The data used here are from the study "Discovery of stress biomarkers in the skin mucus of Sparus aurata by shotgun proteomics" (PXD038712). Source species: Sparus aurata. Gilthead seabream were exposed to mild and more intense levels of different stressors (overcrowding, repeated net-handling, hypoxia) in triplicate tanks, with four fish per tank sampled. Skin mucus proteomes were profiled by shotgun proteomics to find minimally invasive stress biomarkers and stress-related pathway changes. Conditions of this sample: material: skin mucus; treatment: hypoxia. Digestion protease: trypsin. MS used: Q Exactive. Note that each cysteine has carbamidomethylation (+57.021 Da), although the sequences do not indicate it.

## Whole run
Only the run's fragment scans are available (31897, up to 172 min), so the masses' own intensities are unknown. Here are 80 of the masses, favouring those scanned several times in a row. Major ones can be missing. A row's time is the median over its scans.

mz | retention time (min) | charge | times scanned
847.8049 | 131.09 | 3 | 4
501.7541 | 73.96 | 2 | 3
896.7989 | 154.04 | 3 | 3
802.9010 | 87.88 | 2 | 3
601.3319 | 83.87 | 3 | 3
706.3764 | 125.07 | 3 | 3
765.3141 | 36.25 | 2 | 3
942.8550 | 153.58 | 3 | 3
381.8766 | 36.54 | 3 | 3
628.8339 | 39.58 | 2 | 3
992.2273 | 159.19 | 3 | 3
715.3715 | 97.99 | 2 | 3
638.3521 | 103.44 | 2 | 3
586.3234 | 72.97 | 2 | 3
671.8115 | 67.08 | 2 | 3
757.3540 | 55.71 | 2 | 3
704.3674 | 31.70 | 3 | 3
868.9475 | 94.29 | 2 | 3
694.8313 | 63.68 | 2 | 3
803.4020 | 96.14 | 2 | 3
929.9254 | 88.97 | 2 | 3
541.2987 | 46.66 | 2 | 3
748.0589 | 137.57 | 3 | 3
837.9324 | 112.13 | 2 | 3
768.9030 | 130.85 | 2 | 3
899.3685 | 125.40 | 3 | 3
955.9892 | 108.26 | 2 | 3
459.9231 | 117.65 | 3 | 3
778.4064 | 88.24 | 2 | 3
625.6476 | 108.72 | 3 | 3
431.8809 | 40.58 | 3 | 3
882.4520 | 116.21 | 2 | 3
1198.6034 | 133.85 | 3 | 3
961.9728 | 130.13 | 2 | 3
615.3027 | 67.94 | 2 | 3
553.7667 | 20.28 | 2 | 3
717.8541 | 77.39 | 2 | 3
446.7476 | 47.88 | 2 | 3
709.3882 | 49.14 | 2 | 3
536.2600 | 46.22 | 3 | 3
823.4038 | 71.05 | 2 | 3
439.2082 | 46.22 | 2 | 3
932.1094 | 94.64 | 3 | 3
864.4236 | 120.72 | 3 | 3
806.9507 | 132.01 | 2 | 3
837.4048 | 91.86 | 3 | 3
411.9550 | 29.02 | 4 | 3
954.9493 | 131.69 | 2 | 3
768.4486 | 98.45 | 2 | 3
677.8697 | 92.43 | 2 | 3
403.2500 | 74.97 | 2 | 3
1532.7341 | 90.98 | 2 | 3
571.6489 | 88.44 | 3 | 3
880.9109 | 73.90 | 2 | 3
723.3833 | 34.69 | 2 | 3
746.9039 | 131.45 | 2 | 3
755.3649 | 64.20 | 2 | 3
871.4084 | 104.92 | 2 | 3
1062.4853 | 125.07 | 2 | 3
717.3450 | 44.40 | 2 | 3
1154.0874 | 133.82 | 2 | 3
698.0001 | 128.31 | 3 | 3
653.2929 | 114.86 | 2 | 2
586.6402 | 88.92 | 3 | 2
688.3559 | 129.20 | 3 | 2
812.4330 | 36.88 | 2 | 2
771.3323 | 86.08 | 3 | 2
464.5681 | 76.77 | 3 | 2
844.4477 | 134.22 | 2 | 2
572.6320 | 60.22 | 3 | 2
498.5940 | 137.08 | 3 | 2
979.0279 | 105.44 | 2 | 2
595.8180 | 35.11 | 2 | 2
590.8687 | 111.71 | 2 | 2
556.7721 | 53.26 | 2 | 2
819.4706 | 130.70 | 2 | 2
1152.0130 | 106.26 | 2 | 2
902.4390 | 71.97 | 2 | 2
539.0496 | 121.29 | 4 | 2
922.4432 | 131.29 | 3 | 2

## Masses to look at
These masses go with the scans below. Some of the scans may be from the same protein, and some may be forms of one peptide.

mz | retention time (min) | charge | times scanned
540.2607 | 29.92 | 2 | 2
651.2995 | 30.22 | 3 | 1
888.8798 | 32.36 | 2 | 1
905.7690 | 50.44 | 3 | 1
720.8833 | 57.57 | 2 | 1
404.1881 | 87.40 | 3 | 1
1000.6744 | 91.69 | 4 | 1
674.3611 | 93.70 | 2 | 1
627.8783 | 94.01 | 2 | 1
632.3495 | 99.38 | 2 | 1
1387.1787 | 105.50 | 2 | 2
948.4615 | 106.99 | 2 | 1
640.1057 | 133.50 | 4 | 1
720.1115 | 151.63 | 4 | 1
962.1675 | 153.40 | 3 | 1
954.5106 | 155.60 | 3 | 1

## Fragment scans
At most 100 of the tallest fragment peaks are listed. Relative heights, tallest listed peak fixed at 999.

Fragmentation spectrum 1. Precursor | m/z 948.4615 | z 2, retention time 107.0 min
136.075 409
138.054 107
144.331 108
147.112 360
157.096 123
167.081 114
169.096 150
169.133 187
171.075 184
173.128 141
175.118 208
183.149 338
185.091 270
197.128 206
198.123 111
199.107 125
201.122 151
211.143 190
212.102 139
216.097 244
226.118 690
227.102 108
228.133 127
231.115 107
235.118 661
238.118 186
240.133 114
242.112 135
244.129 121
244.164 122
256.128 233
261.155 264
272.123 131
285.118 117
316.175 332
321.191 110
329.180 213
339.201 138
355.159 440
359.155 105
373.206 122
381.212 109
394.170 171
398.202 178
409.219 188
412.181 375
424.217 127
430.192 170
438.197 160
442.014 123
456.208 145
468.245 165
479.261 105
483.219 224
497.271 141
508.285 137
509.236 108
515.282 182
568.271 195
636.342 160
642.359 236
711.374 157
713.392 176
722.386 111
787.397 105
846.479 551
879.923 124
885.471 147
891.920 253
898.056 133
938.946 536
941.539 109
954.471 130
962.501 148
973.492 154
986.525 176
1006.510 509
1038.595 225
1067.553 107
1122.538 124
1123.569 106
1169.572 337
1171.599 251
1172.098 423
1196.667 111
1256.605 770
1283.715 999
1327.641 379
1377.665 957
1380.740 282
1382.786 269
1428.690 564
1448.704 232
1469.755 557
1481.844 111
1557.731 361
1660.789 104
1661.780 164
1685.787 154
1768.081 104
What it could be:
1) LPQETASYCPLQVSFR: very likely, 90%
Peaks accounted for:
136.075	Y immonium
175.118	y1
183.149	a2
211.143	b2
321.191	b3-18
339.201	b3
355.159	int(PQE)
359.155	int(QET)
409.219	y3
430.192	int(QETA)
456.208	int(PQET)
468.245	b4
508.285	y4
636.342	y5
846.479	y7
891.920	y15(2+)
1006.510	y8
1169.572	y9
1256.605	y10
1327.641	y11
1428.690	y12
1557.731	y13
1685.787	y14

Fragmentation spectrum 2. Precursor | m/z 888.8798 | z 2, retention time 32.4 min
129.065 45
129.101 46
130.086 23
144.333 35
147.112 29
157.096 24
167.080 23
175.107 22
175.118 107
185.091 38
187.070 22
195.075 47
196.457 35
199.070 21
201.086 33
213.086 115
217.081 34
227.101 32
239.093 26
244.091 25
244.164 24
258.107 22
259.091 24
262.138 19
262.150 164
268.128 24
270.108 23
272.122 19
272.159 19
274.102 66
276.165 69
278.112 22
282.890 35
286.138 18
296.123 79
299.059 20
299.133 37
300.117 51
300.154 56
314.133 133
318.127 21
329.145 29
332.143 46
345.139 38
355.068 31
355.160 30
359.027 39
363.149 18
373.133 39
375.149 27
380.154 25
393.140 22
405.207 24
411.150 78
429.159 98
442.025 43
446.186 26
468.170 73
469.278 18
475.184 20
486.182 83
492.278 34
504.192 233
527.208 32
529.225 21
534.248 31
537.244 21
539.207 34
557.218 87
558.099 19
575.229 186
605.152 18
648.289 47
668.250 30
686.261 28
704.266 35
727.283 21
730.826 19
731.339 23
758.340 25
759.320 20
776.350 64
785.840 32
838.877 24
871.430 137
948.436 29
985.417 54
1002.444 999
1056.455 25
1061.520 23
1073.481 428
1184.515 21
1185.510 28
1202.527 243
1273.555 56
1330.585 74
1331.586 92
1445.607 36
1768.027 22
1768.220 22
What it could be:
1) [+42.0106]-STTDGAEAPEQNEETR: near certain, 99%
Peaks accounted for:
129.065	int(GA)
175.118	y1
199.070	int(TD-18)
201.086	int(AE)
213.086	b2-18
217.081	int(TD)
227.101	int(PE)
244.091	int(NE)
258.107	int(EQ)
259.091	int(EE)
272.122	int(AEA)
274.102	int(TDG)
276.165	y2
300.117	int(TTD-18)
314.133	b3-18
318.127	int(TTD)
329.145	int(GAEA)
332.143	b3
345.139	int(TDGA)
355.160	int(PEQ)
373.133	int(NEE)
375.149	int(TTDG)
405.207	y3
429.159	b4-18
486.182	b5-18
504.192	b5
534.248	y4
537.244	y9(2+)
557.218	b6-18
575.229	b6
648.289	y5
686.261	b7-18
704.266	b7
727.283	int(PEQNEE)
758.340	y6-18
759.320	y6-17
776.350	y6
985.417	y8-17
1002.444	y8
1056.455	y9-17
1073.481	y9
1184.515	y10-18
1185.510	y10-18+i
1202.527	y10
1273.555	y11
1330.585	y12
1331.586	y12+i
1445.607	y13

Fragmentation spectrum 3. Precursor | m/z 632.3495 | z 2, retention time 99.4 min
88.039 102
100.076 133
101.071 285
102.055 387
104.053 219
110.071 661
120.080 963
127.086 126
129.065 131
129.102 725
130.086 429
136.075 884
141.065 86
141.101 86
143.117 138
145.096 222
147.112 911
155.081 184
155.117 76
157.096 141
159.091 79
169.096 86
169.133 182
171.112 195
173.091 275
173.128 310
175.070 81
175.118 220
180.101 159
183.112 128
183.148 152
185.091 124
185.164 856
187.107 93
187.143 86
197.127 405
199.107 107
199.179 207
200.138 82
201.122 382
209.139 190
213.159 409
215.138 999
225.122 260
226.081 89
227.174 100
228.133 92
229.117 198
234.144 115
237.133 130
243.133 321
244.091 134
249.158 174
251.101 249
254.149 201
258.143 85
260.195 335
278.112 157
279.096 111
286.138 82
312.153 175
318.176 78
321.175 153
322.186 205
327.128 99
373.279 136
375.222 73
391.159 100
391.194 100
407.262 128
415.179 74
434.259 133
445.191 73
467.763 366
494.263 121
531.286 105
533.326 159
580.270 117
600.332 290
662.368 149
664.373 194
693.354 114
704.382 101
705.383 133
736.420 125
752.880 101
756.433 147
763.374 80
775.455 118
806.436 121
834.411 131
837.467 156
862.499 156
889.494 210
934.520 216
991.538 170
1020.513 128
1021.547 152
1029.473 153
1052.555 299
What it could be:
1) ELSPTESIFLK: very likely, 90%
Peaks accounted for:
102.055	a1
120.080	F immonium
129.102	y1-18
130.086	y1-17
147.112	y1
215.138	a2
225.122	b2-18
243.133	b2
260.195	y2
286.138	int(SPT)
312.153	b3-18
407.262	y3
415.179	int(SPTE)
467.763	y8(2+)
736.420	y6
837.467	y7
934.520	y8
1021.547	y9

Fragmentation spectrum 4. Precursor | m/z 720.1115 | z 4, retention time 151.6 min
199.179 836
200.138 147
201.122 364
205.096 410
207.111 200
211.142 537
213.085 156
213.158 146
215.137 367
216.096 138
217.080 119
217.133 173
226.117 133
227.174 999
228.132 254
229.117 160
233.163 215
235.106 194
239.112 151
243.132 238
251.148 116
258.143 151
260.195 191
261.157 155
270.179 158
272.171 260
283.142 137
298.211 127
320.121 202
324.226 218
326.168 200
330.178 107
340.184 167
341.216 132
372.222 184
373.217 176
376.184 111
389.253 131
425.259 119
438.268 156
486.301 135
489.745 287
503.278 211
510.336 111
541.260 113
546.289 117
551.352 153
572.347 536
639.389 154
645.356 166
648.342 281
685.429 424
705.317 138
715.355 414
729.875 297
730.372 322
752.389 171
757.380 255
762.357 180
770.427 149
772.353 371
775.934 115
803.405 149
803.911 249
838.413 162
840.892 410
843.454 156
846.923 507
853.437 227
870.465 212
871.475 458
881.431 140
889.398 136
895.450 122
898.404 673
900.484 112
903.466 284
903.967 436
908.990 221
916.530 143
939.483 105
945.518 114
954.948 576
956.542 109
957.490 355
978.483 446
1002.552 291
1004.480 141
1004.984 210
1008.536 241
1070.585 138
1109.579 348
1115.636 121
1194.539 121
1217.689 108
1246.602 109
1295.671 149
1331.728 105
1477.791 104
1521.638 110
What it could be:
1) GFDPLLNLVLDGTIEYMRDPDDQLK: very likely, 90%
Peaks accounted for:
205.096	b2
260.195	y2
320.121	b3
503.278	y4
705.317	y11(2+)
715.355	y6
757.380	b7
840.892	y14(2+)
853.437	y22(3+)
870.465	b8
889.398	y15-18(2+)
898.404	y15(2+)
954.948	y16(2+)
1004.480	y17(2+)
1004.984	y17(2+)+i

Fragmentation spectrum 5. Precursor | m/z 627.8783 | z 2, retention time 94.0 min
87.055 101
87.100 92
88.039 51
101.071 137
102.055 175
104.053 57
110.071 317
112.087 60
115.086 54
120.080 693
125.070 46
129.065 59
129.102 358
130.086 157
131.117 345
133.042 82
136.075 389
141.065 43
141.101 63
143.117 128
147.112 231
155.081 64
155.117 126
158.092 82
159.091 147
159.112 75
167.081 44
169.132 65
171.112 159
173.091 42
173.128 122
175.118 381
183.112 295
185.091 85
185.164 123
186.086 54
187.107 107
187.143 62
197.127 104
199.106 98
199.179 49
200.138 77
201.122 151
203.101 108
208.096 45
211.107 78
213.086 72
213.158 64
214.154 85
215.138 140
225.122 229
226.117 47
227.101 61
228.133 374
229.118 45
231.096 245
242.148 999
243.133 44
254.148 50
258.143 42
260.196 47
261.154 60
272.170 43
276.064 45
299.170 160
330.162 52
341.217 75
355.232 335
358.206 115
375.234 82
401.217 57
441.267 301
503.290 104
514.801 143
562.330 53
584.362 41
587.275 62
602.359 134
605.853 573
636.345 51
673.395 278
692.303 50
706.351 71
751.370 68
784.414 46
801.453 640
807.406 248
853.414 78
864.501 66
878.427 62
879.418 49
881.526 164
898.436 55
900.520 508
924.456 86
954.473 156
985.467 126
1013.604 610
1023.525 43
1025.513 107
What it could be:
1) LQLVQAVQSIR: near certain, 99%
Peaks accounted for:
101.071	Q immonium
112.087	R-17 immonium
158.092	y1-17
175.118	y1
214.154	a2
225.122	b2-17
242.148	b2
341.217	int(QLV)
355.232	b3
358.206	y3-17
375.234	y3
503.290	y4
562.330	y10-18(2+)
602.359	y5
673.395	y6
801.453	y7
900.520	y8
1013.604	y9
Apparently also in the isolation window: LNAFGNSFLNR, 2+, precursor 626.82. Ions: b2 228.133, b3 299.170, y5 636.345, y7 807.406, y8 954.473, y9 1025.513

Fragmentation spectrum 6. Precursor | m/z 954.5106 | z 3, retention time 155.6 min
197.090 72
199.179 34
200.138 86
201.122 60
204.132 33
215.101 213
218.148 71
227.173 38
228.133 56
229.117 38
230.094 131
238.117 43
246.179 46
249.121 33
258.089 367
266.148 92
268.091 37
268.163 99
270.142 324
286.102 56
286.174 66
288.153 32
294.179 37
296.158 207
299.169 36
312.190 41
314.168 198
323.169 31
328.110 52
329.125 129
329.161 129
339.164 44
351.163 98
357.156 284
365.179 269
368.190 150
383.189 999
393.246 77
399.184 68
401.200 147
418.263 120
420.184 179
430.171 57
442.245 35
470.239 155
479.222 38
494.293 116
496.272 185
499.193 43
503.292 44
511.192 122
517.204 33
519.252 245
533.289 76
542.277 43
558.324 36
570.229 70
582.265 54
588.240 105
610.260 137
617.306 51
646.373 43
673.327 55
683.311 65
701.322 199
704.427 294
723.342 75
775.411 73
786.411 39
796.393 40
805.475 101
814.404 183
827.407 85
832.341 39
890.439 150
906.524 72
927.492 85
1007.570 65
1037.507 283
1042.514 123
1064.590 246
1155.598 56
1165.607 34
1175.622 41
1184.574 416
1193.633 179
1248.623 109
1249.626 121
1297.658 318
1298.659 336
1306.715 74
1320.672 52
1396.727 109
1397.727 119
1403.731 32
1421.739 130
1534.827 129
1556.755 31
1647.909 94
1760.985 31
What it could be:
1) [+42.0106]-ATVSIPACTSALLLDIEGTTTPITFVK: near certain, 99%
Peaks accounted for:
197.090	b2-18
215.101	b2
246.179	y2
270.142	int(TVS-18)
286.174	a3
288.153	int(TVS)
294.179	int(TPI-18)
296.158	b3-18
312.190	int(TPI)
314.168	b3
329.125	int(PAC)
383.189	b4-18
393.246	y3
401.200	b4
430.171	int(PACT)
494.293	y4
496.272	b5-18
517.204	int(PACTS)
558.324	int(PITFV)
588.240	int(PACTSA)
704.427	y6
805.475	y7
906.524	y8
1007.570	y9
1064.590	y10
1165.607	y22-18(2+)
1175.622	y11-18
1193.633	y11
1306.715	y12
1403.731	y13-18
1421.739	y13
1534.827	y14
1647.909	y15
1760.985	y16

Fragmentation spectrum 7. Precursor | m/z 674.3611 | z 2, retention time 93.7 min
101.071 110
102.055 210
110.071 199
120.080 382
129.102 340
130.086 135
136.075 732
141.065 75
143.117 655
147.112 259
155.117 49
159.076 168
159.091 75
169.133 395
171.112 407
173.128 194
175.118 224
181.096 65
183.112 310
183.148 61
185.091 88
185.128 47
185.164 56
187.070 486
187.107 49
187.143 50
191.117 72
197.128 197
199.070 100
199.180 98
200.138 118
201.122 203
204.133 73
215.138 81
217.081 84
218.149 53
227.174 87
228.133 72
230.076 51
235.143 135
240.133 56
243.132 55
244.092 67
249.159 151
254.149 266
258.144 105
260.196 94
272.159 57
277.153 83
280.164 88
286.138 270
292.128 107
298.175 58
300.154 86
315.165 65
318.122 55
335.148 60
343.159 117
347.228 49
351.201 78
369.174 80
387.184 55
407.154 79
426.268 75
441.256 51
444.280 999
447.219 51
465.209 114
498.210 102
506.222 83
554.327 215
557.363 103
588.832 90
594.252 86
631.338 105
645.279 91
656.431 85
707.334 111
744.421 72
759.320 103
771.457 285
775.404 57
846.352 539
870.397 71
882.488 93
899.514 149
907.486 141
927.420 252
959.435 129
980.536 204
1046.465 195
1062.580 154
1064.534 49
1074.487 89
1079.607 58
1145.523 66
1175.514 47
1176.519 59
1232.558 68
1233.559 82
What it could be:
1) GEVYQDVIPSIK: near certain, 99%
Peaks accounted for:
101.071	Q immonium
102.055	E immonium
129.102	y1-18
130.086	y1-17
136.075	Y immonium
147.112	y1
159.076	a2
187.070	b2
258.144	a3
260.196	y2
280.164	int(IPS-18)
286.138	b3
298.175	int(IPS)
343.159	int(QDV)
347.228	y3
407.154	int(YQD)
426.268	y4-18
441.256	y8-18(2+)
444.280	y4
506.222	int(VYQD)
557.363	y5
656.431	y6
771.457	y7
882.488	y8-17
899.514	y8
1062.580	y9

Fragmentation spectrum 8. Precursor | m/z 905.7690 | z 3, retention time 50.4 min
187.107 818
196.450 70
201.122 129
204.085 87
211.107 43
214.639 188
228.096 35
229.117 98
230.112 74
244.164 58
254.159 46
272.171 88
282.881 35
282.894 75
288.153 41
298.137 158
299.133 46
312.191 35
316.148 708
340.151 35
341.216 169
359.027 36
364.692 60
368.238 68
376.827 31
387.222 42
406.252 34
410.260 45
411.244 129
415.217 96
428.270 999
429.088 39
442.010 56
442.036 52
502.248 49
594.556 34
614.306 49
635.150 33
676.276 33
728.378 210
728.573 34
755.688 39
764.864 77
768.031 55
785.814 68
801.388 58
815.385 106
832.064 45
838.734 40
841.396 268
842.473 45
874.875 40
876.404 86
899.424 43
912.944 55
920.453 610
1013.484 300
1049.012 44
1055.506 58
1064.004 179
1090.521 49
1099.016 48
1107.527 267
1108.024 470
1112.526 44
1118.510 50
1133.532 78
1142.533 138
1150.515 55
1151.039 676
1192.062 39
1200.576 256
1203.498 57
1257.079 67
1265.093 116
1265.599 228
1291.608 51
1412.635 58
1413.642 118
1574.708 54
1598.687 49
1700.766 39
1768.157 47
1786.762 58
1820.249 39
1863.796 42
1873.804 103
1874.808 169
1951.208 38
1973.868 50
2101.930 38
What it could be:
1) SVEVSSTGEPITHTGQVYDANDPRR: very likely, 90%
Peaks accounted for:
187.107	b2
201.122	int(VE-28)
211.107	int(VE-18)
214.639	y3(2+)
229.117	int(VE)
254.159	int(PR)
288.153	a3
298.137	b3-18
312.191	int(PIT)
316.148	b3
364.692	y6(2+)
387.222	a4
410.260	y3-18
411.244	y3-17
415.217	b4
428.270	y3
502.248	b5
728.378	y6
764.864	y13(2+)
815.385	y14(2+)
920.453	y16(2+)
1013.484	y18(2+)
1064.004	y19(2+)
1099.016	y20-17(2+)
1107.527	y20(2+)
1108.024	y20(2+)+i
1142.533	y21-17(2+)
1151.039	y21(2+)
1192.062	y22-17(2+)
1200.576	y22(2+)
1265.093	y23(2+)
1265.599	y23(2+)+i

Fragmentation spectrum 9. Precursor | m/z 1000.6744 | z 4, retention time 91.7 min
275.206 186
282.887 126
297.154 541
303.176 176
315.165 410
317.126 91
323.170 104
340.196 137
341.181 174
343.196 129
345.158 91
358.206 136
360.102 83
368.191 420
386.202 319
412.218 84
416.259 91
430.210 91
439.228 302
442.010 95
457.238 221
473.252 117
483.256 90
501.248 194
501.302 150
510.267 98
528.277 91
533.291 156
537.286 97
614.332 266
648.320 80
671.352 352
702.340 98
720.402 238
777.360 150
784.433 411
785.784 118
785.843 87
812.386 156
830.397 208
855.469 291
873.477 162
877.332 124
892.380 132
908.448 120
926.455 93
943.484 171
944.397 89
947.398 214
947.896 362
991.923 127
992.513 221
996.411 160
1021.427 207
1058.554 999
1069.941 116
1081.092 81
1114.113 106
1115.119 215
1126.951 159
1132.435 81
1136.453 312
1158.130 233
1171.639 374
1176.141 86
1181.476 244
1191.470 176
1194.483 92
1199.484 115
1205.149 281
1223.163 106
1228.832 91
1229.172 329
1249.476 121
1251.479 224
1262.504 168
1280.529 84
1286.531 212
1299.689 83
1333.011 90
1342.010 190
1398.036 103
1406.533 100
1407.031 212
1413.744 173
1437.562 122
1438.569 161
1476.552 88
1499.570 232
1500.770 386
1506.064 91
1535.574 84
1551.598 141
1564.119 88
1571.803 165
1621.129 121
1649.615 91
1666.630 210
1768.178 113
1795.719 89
What it could be: unassigned
Several fragments fit a peptide of similar m/z: TGLGTASNQIGGASEQLLQR, 2+, precursor 1001.02. Ions: y2 303.176, y3 416.259, b8 702.340, b9 830.397, y7 873.477, b10 943.484, y10 1058.554, y11 1171.639, y13 1413.744, y14 1500.770

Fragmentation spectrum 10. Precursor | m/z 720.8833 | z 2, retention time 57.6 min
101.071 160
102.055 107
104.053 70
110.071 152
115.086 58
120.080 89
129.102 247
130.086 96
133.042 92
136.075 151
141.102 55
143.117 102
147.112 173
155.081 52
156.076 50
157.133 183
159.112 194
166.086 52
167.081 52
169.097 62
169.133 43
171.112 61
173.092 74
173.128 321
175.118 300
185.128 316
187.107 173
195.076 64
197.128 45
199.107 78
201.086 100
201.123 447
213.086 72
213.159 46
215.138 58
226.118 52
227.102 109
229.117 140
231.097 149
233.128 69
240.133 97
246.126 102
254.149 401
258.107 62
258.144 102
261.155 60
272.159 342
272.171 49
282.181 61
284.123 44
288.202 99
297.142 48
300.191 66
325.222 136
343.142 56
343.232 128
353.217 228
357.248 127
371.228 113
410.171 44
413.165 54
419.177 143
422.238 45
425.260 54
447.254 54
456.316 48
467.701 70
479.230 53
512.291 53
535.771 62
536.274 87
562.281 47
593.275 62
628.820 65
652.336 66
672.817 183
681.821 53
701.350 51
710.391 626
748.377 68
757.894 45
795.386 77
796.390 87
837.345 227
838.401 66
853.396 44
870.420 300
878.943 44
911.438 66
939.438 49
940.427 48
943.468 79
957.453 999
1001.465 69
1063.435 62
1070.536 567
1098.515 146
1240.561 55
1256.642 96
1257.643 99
What it could be:
1) LASVLSCPTSHLR: near certain, 99%
Peaks accounted for:
110.071	H immonium
133.042	C(cam) immonium
157.133	a2
159.112	int(SV-28)
169.097	int(SV-18)
171.112	int(PT-28)
173.128	int(LS-28)
175.118	y1
185.128	b2
187.107	int(SV)
199.107	int(PT)
201.123	int(LS)
213.159	int(VL)
240.133	int(ASV-18)
254.149	b3-18
258.144	int(ASV)
272.159	b3
282.181	int(SVL-18)
288.202	y2
300.191	int(SVL)
343.232	a4
353.217	b4-18
371.228	b4
425.260	y3
479.230	y8(2+)
512.291	y4
535.771	y9(2+)
628.820	y11(2+)
710.391	y6
853.396	y7-17
870.420	y7
939.438	y8-18
940.427	y8-17
957.453	y8
1070.536	y9
1256.642	y11
1257.643	y11+i

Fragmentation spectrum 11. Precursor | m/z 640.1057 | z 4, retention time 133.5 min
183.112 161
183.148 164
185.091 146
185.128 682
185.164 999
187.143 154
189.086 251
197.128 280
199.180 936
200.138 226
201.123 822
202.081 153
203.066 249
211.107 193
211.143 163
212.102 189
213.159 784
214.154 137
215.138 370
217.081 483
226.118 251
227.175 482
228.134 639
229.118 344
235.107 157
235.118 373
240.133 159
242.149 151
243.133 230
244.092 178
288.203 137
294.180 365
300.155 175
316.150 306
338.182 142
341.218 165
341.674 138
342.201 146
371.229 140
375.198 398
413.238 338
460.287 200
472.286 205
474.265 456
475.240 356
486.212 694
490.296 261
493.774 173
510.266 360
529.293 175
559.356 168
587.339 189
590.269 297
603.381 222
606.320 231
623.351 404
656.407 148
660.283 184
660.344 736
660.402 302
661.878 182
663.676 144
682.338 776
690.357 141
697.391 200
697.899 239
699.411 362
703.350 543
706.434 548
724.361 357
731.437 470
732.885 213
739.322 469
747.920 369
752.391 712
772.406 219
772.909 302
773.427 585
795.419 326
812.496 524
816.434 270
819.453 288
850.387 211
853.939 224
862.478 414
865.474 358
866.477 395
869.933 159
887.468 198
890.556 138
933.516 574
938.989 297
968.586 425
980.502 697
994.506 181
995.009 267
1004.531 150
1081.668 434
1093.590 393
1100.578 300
What it could be:
1) VLVQIQGNQIHQVGNLLLDHYR: very likely, 90%
Peaks accounted for:
185.164	a2
213.159	b2
235.118	y5(3+)
338.182	y2
475.240	y3
590.269	y4
703.350	y5
732.885	y12(2+)
816.434	y6
862.478	b16-18(2+)
938.989	y16(2+)
994.506	y17-17(2+)
995.009	y17-17(2+)+i
1100.578	y9

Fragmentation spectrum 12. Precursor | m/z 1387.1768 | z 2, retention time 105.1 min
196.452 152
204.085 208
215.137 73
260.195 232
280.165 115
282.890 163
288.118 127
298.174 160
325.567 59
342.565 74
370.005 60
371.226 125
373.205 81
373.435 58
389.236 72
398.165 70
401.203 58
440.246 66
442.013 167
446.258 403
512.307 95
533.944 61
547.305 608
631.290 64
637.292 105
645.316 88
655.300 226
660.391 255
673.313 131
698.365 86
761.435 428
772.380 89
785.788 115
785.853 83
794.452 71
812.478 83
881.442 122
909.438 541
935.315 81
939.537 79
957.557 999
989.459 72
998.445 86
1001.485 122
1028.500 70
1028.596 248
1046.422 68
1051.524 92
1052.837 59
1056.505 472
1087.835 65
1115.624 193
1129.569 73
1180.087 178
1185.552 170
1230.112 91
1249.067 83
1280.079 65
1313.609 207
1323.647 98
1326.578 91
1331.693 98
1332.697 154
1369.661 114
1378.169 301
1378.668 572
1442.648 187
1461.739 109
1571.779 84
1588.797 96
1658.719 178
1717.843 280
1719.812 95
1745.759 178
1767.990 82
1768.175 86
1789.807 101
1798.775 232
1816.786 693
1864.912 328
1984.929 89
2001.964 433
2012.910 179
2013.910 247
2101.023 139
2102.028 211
What it could be:
1) GAGETTGVVHFEQESESAPVTLTGEIK: near certain, 99%
Peaks accounted for:
215.137	int(TL)
260.195	y2
280.165	int(PVT-18)
288.118	int(GET)
298.174	int(PVT)
371.226	y3-18
373.205	int(TLTG)
389.236	y3
398.165	b5-18
401.203	int(LTGE)
446.258	y4
512.307	int(PVTLT)
547.305	y5
645.316	a8
655.300	b8-18
660.391	y6
673.313	b8
761.435	y7
772.380	b9
881.442	a10
909.438	b10
957.557	y9
998.445	b20-17(2+)
1001.485	y18(2+)
1028.596	y10
1056.505	b11
1115.624	y11
1185.552	b12
1230.112	y23(2+)
1249.067	b25-17(2+)
1313.609	b13
1331.693	y13
1332.697	y13+i
1378.169	precursor-18(2+)
1378.668	precursor-17(2+)
1442.648	b14
1571.779	y15-17
1588.797	y15
1658.719	b16
1717.843	y16
1745.759	b17
1798.775	b18-18
1816.786	b18
1864.912	y17
1984.929	y18-17
2001.964	y18
2012.910	b20
2013.910	b20+i
2101.023	y19
2102.028	y19+i

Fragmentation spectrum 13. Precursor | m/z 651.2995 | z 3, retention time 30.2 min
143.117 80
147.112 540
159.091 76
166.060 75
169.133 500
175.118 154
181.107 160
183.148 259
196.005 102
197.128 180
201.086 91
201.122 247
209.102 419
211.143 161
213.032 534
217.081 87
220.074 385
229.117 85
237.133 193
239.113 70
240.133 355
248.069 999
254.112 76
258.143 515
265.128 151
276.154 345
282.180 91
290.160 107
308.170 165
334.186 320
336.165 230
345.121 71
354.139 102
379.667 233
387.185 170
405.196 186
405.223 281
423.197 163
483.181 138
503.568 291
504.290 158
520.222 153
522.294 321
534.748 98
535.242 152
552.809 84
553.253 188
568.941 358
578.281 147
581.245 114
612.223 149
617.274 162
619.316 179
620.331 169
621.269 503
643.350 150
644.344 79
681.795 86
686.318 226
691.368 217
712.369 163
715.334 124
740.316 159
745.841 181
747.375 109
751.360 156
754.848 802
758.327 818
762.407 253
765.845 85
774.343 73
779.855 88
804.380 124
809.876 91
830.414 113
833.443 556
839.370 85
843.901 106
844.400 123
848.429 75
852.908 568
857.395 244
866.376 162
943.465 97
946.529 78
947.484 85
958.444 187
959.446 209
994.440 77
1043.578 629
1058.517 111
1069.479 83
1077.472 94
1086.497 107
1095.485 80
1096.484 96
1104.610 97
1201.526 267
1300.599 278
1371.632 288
What it could be:
1) SCPVHAVDQTVHTDEEK: near certain, 99%
Peaks accounted for:
147.112	y1
169.133	int(PV-28)
181.107	int(HA-28)
197.128	int(PV)
201.122	int(TV)
209.102	int(HA)
217.081	int(TD)
220.074	a2
237.133	int(VH)
239.113	int(HT)
248.069	b2
258.143	y2-18
276.154	y2
308.170	int(VHA)
334.186	int(PVH)
345.121	b3
354.139	int(HTD)
379.667	y6(2+)
387.185	y3-18
405.196	y3
405.223	int(PVHA)
423.197	int(HAVD)
483.181	int(HTDE)
504.290	int(PVHAV)
520.222	y4
534.748	y9-18(2+)
535.242	y9-17(2+)
553.253	a5
568.941	y15(3+)
581.245	b5
619.316	int(PVHAVD)
621.269	y5
686.318	y12(2+)
740.316	y6-18
745.841	y13-18(2+)
754.848	y13(2+)
758.327	y6
774.343	b14(2+)
804.380	y14(2+)
843.901	y15-18(2+)
844.400	y15-17(2+)
852.908	y15(2+)
857.395	y7
866.376	b8
958.444	y8
959.446	y8+i
994.440	b9
1069.479	y9-17
1077.472	b10-18
1086.497	y9
1095.485	b10
1096.484	b10+i
1201.526	y10
1300.599	y11
1371.632	y12
Apparently also in the isolation window: KEPIAAASSSALR, 2+, precursor 650.86. Ions: y1 175.118, y6 620.331, y7 691.368, y8 762.407, y9 833.443, y10 946.529, y11 1043.578

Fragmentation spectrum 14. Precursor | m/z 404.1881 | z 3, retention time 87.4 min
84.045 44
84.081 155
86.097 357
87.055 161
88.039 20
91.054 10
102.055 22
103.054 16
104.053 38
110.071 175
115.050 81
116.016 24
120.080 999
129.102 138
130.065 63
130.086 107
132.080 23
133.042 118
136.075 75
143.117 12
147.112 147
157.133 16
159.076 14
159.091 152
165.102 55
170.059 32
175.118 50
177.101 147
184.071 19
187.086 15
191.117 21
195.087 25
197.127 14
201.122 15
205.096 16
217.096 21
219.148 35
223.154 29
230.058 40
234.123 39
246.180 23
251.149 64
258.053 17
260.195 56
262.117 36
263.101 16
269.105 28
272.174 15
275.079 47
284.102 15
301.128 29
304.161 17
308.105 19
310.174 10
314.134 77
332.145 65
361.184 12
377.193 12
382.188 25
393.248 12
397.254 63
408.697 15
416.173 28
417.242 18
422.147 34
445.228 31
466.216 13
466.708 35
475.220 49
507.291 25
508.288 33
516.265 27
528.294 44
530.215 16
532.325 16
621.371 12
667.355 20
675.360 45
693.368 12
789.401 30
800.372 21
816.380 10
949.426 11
What it could be:
1) GGFCNFMHLK: near certain, 99%
Peaks accounted for:
84.081	K-17 immonium
86.097	L/I immonium
87.055	a2
104.053	M immonium
110.071	H immonium
115.050	b2
120.080	F immonium
129.102	y1-18
130.086	y1-17
133.042	C(cam) immonium
147.112	y1
177.101	int(GF-28)
205.096	int(GF)
223.154	int(HL-28)
234.123	a3
251.149	int(HL)
260.195	y2
262.117	b3
269.105	int(MH)
275.079	int(CN)
308.105	int(FC)
382.188	int(MHL)
397.254	y3
416.173	int(FMH)
422.147	b4
466.708	y7-17(2+)
475.220	y7(2+)
528.294	y4
530.215	int(NFMH)
675.360	y5
789.401	y6
949.426	y7

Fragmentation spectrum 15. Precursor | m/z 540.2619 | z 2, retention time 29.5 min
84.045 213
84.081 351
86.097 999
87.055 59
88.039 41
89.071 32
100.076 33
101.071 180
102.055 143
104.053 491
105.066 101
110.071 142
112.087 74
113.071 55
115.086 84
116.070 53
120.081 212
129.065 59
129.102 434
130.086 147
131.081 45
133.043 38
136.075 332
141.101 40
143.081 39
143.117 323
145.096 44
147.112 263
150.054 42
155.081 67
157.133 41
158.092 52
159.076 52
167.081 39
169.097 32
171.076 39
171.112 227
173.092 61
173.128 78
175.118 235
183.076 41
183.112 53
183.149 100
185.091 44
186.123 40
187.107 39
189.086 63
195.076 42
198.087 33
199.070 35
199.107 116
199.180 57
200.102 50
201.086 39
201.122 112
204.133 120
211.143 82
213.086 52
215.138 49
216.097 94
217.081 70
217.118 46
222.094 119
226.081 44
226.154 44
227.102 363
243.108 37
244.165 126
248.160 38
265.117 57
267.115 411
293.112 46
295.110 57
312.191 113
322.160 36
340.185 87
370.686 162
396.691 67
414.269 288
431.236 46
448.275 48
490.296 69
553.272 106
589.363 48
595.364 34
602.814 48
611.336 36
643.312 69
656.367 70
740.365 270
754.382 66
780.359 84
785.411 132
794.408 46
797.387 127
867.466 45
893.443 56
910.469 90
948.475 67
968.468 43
What it could be:
1) MYENQPLGK: near certain, 99%
Peaks accounted for:
84.045	E-18 immonium
84.081	K-17 immonium
86.097	L/I immonium
87.055	N immonium
101.071	Q immonium
102.055	E immonium
104.053	M immonium
129.102	y1-18
130.086	y1-17
136.075	Y immonium
147.112	y1
186.123	y2-18
187.107	y2-17
204.133	y2
267.115	a2
295.110	b2
414.269	y4
656.367	y6
785.411	y7
948.475	y8

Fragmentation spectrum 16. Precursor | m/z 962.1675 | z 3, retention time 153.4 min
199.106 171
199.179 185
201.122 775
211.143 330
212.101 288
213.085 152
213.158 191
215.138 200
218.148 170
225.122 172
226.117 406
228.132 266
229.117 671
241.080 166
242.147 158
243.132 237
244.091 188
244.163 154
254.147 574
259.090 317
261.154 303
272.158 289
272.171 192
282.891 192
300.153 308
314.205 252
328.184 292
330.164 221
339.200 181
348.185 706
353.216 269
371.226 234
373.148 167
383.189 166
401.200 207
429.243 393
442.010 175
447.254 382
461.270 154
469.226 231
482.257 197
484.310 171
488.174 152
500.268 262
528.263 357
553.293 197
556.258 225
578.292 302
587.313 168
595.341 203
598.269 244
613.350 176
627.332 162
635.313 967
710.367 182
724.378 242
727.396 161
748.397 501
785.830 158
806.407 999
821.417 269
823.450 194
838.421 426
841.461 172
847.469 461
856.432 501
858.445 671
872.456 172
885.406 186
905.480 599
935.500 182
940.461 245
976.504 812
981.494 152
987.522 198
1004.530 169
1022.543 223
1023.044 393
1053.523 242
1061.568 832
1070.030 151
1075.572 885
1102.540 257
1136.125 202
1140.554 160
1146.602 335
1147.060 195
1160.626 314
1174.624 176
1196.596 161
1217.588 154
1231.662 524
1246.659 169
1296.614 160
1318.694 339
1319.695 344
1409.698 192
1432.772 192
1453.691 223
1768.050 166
What it could be:
1) VATVELNEPLEEELSGVVEVIGMVSNK: near certain, 99%
Peaks accounted for:
244.163	a3
254.147	b3-18
261.154	y2
272.158	b3
328.184	int(VVE)
330.164	int(TVE)
348.185	y3
353.216	b4-18
371.226	b4
401.200	int(ATVE)
429.243	y4-18
447.254	y4
469.226	int(EPLE)
482.257	b5-18
500.268	b5
578.292	y5
595.341	b6-18
598.269	int(PLEEE)
613.350	b6
635.313	y6
710.367	b7-17
727.396	b7
748.397	y7
838.421	b8-18
847.469	y8
856.432	b8
976.504	y9
1075.572	y10
1231.662	y12
1318.694	y13
1319.695	y13+i
1453.691	b13

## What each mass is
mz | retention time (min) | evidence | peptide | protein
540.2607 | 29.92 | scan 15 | MYENQPLGK | myo9b
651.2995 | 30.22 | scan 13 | SCPVHAVDQTVHTDEEK | ENOPH1
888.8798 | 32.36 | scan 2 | [+42.0106]-STTDGAEAPEQNEETR | myo9b
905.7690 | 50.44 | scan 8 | SVEVSSTGEPITHTGQVYDANDPRR | NDUFS6
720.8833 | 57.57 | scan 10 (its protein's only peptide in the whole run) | LASVLSCPTSHLR | NACHT domain-containing protein (A0A671VLE3) (rests on one peptide)
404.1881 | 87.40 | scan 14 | GGFCNFMHLK | U2AF1
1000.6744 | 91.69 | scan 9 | unassigned | -
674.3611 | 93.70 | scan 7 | GEVYQDVIPSIK | ENOPH1
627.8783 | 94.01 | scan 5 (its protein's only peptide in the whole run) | LQLVQAVQSIR | DFFA (rests on one peptide)
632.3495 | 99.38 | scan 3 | ELSPTESIFLK | myo9b
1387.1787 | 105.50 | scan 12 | GAGETTGVVHFEQESESAPVTLTGEIK | Cu-Zn-SOD
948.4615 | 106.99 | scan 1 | LPQETASYCPLQVSFR | myo9b
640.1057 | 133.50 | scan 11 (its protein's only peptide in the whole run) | VLVQIQGNQIHQVGNLLLDHYR | EIF2D (rests on one peptide)
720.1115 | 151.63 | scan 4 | GFDPLLNLVLDGTIEYMRDPDDQLK | LSM7
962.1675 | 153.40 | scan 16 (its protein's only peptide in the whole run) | VATVELNEPLEEELSGVVEVIGMVSNK | RPA3 (rests on one peptide)
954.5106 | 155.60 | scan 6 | [+42.0106]-ATVSIPACTSALLLDIEGTTTPITFVK | ENOPH1

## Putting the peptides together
- Scans 1, 2, 3 and 15: 4 peptides of Uncharacterized protein (myo9b, A0A671YW49). These scans cover residues 2-17, 25-40, 181-189 and 1223-1233 of its 1713 residues.
- Scans 6, 7 and 13: 3 peptides of Enolase-phosphatase E1 (ENOPH1, A0A671WKJ3). These scans cover residues 2-28, 72-88 and 129-140 of its 261 residues.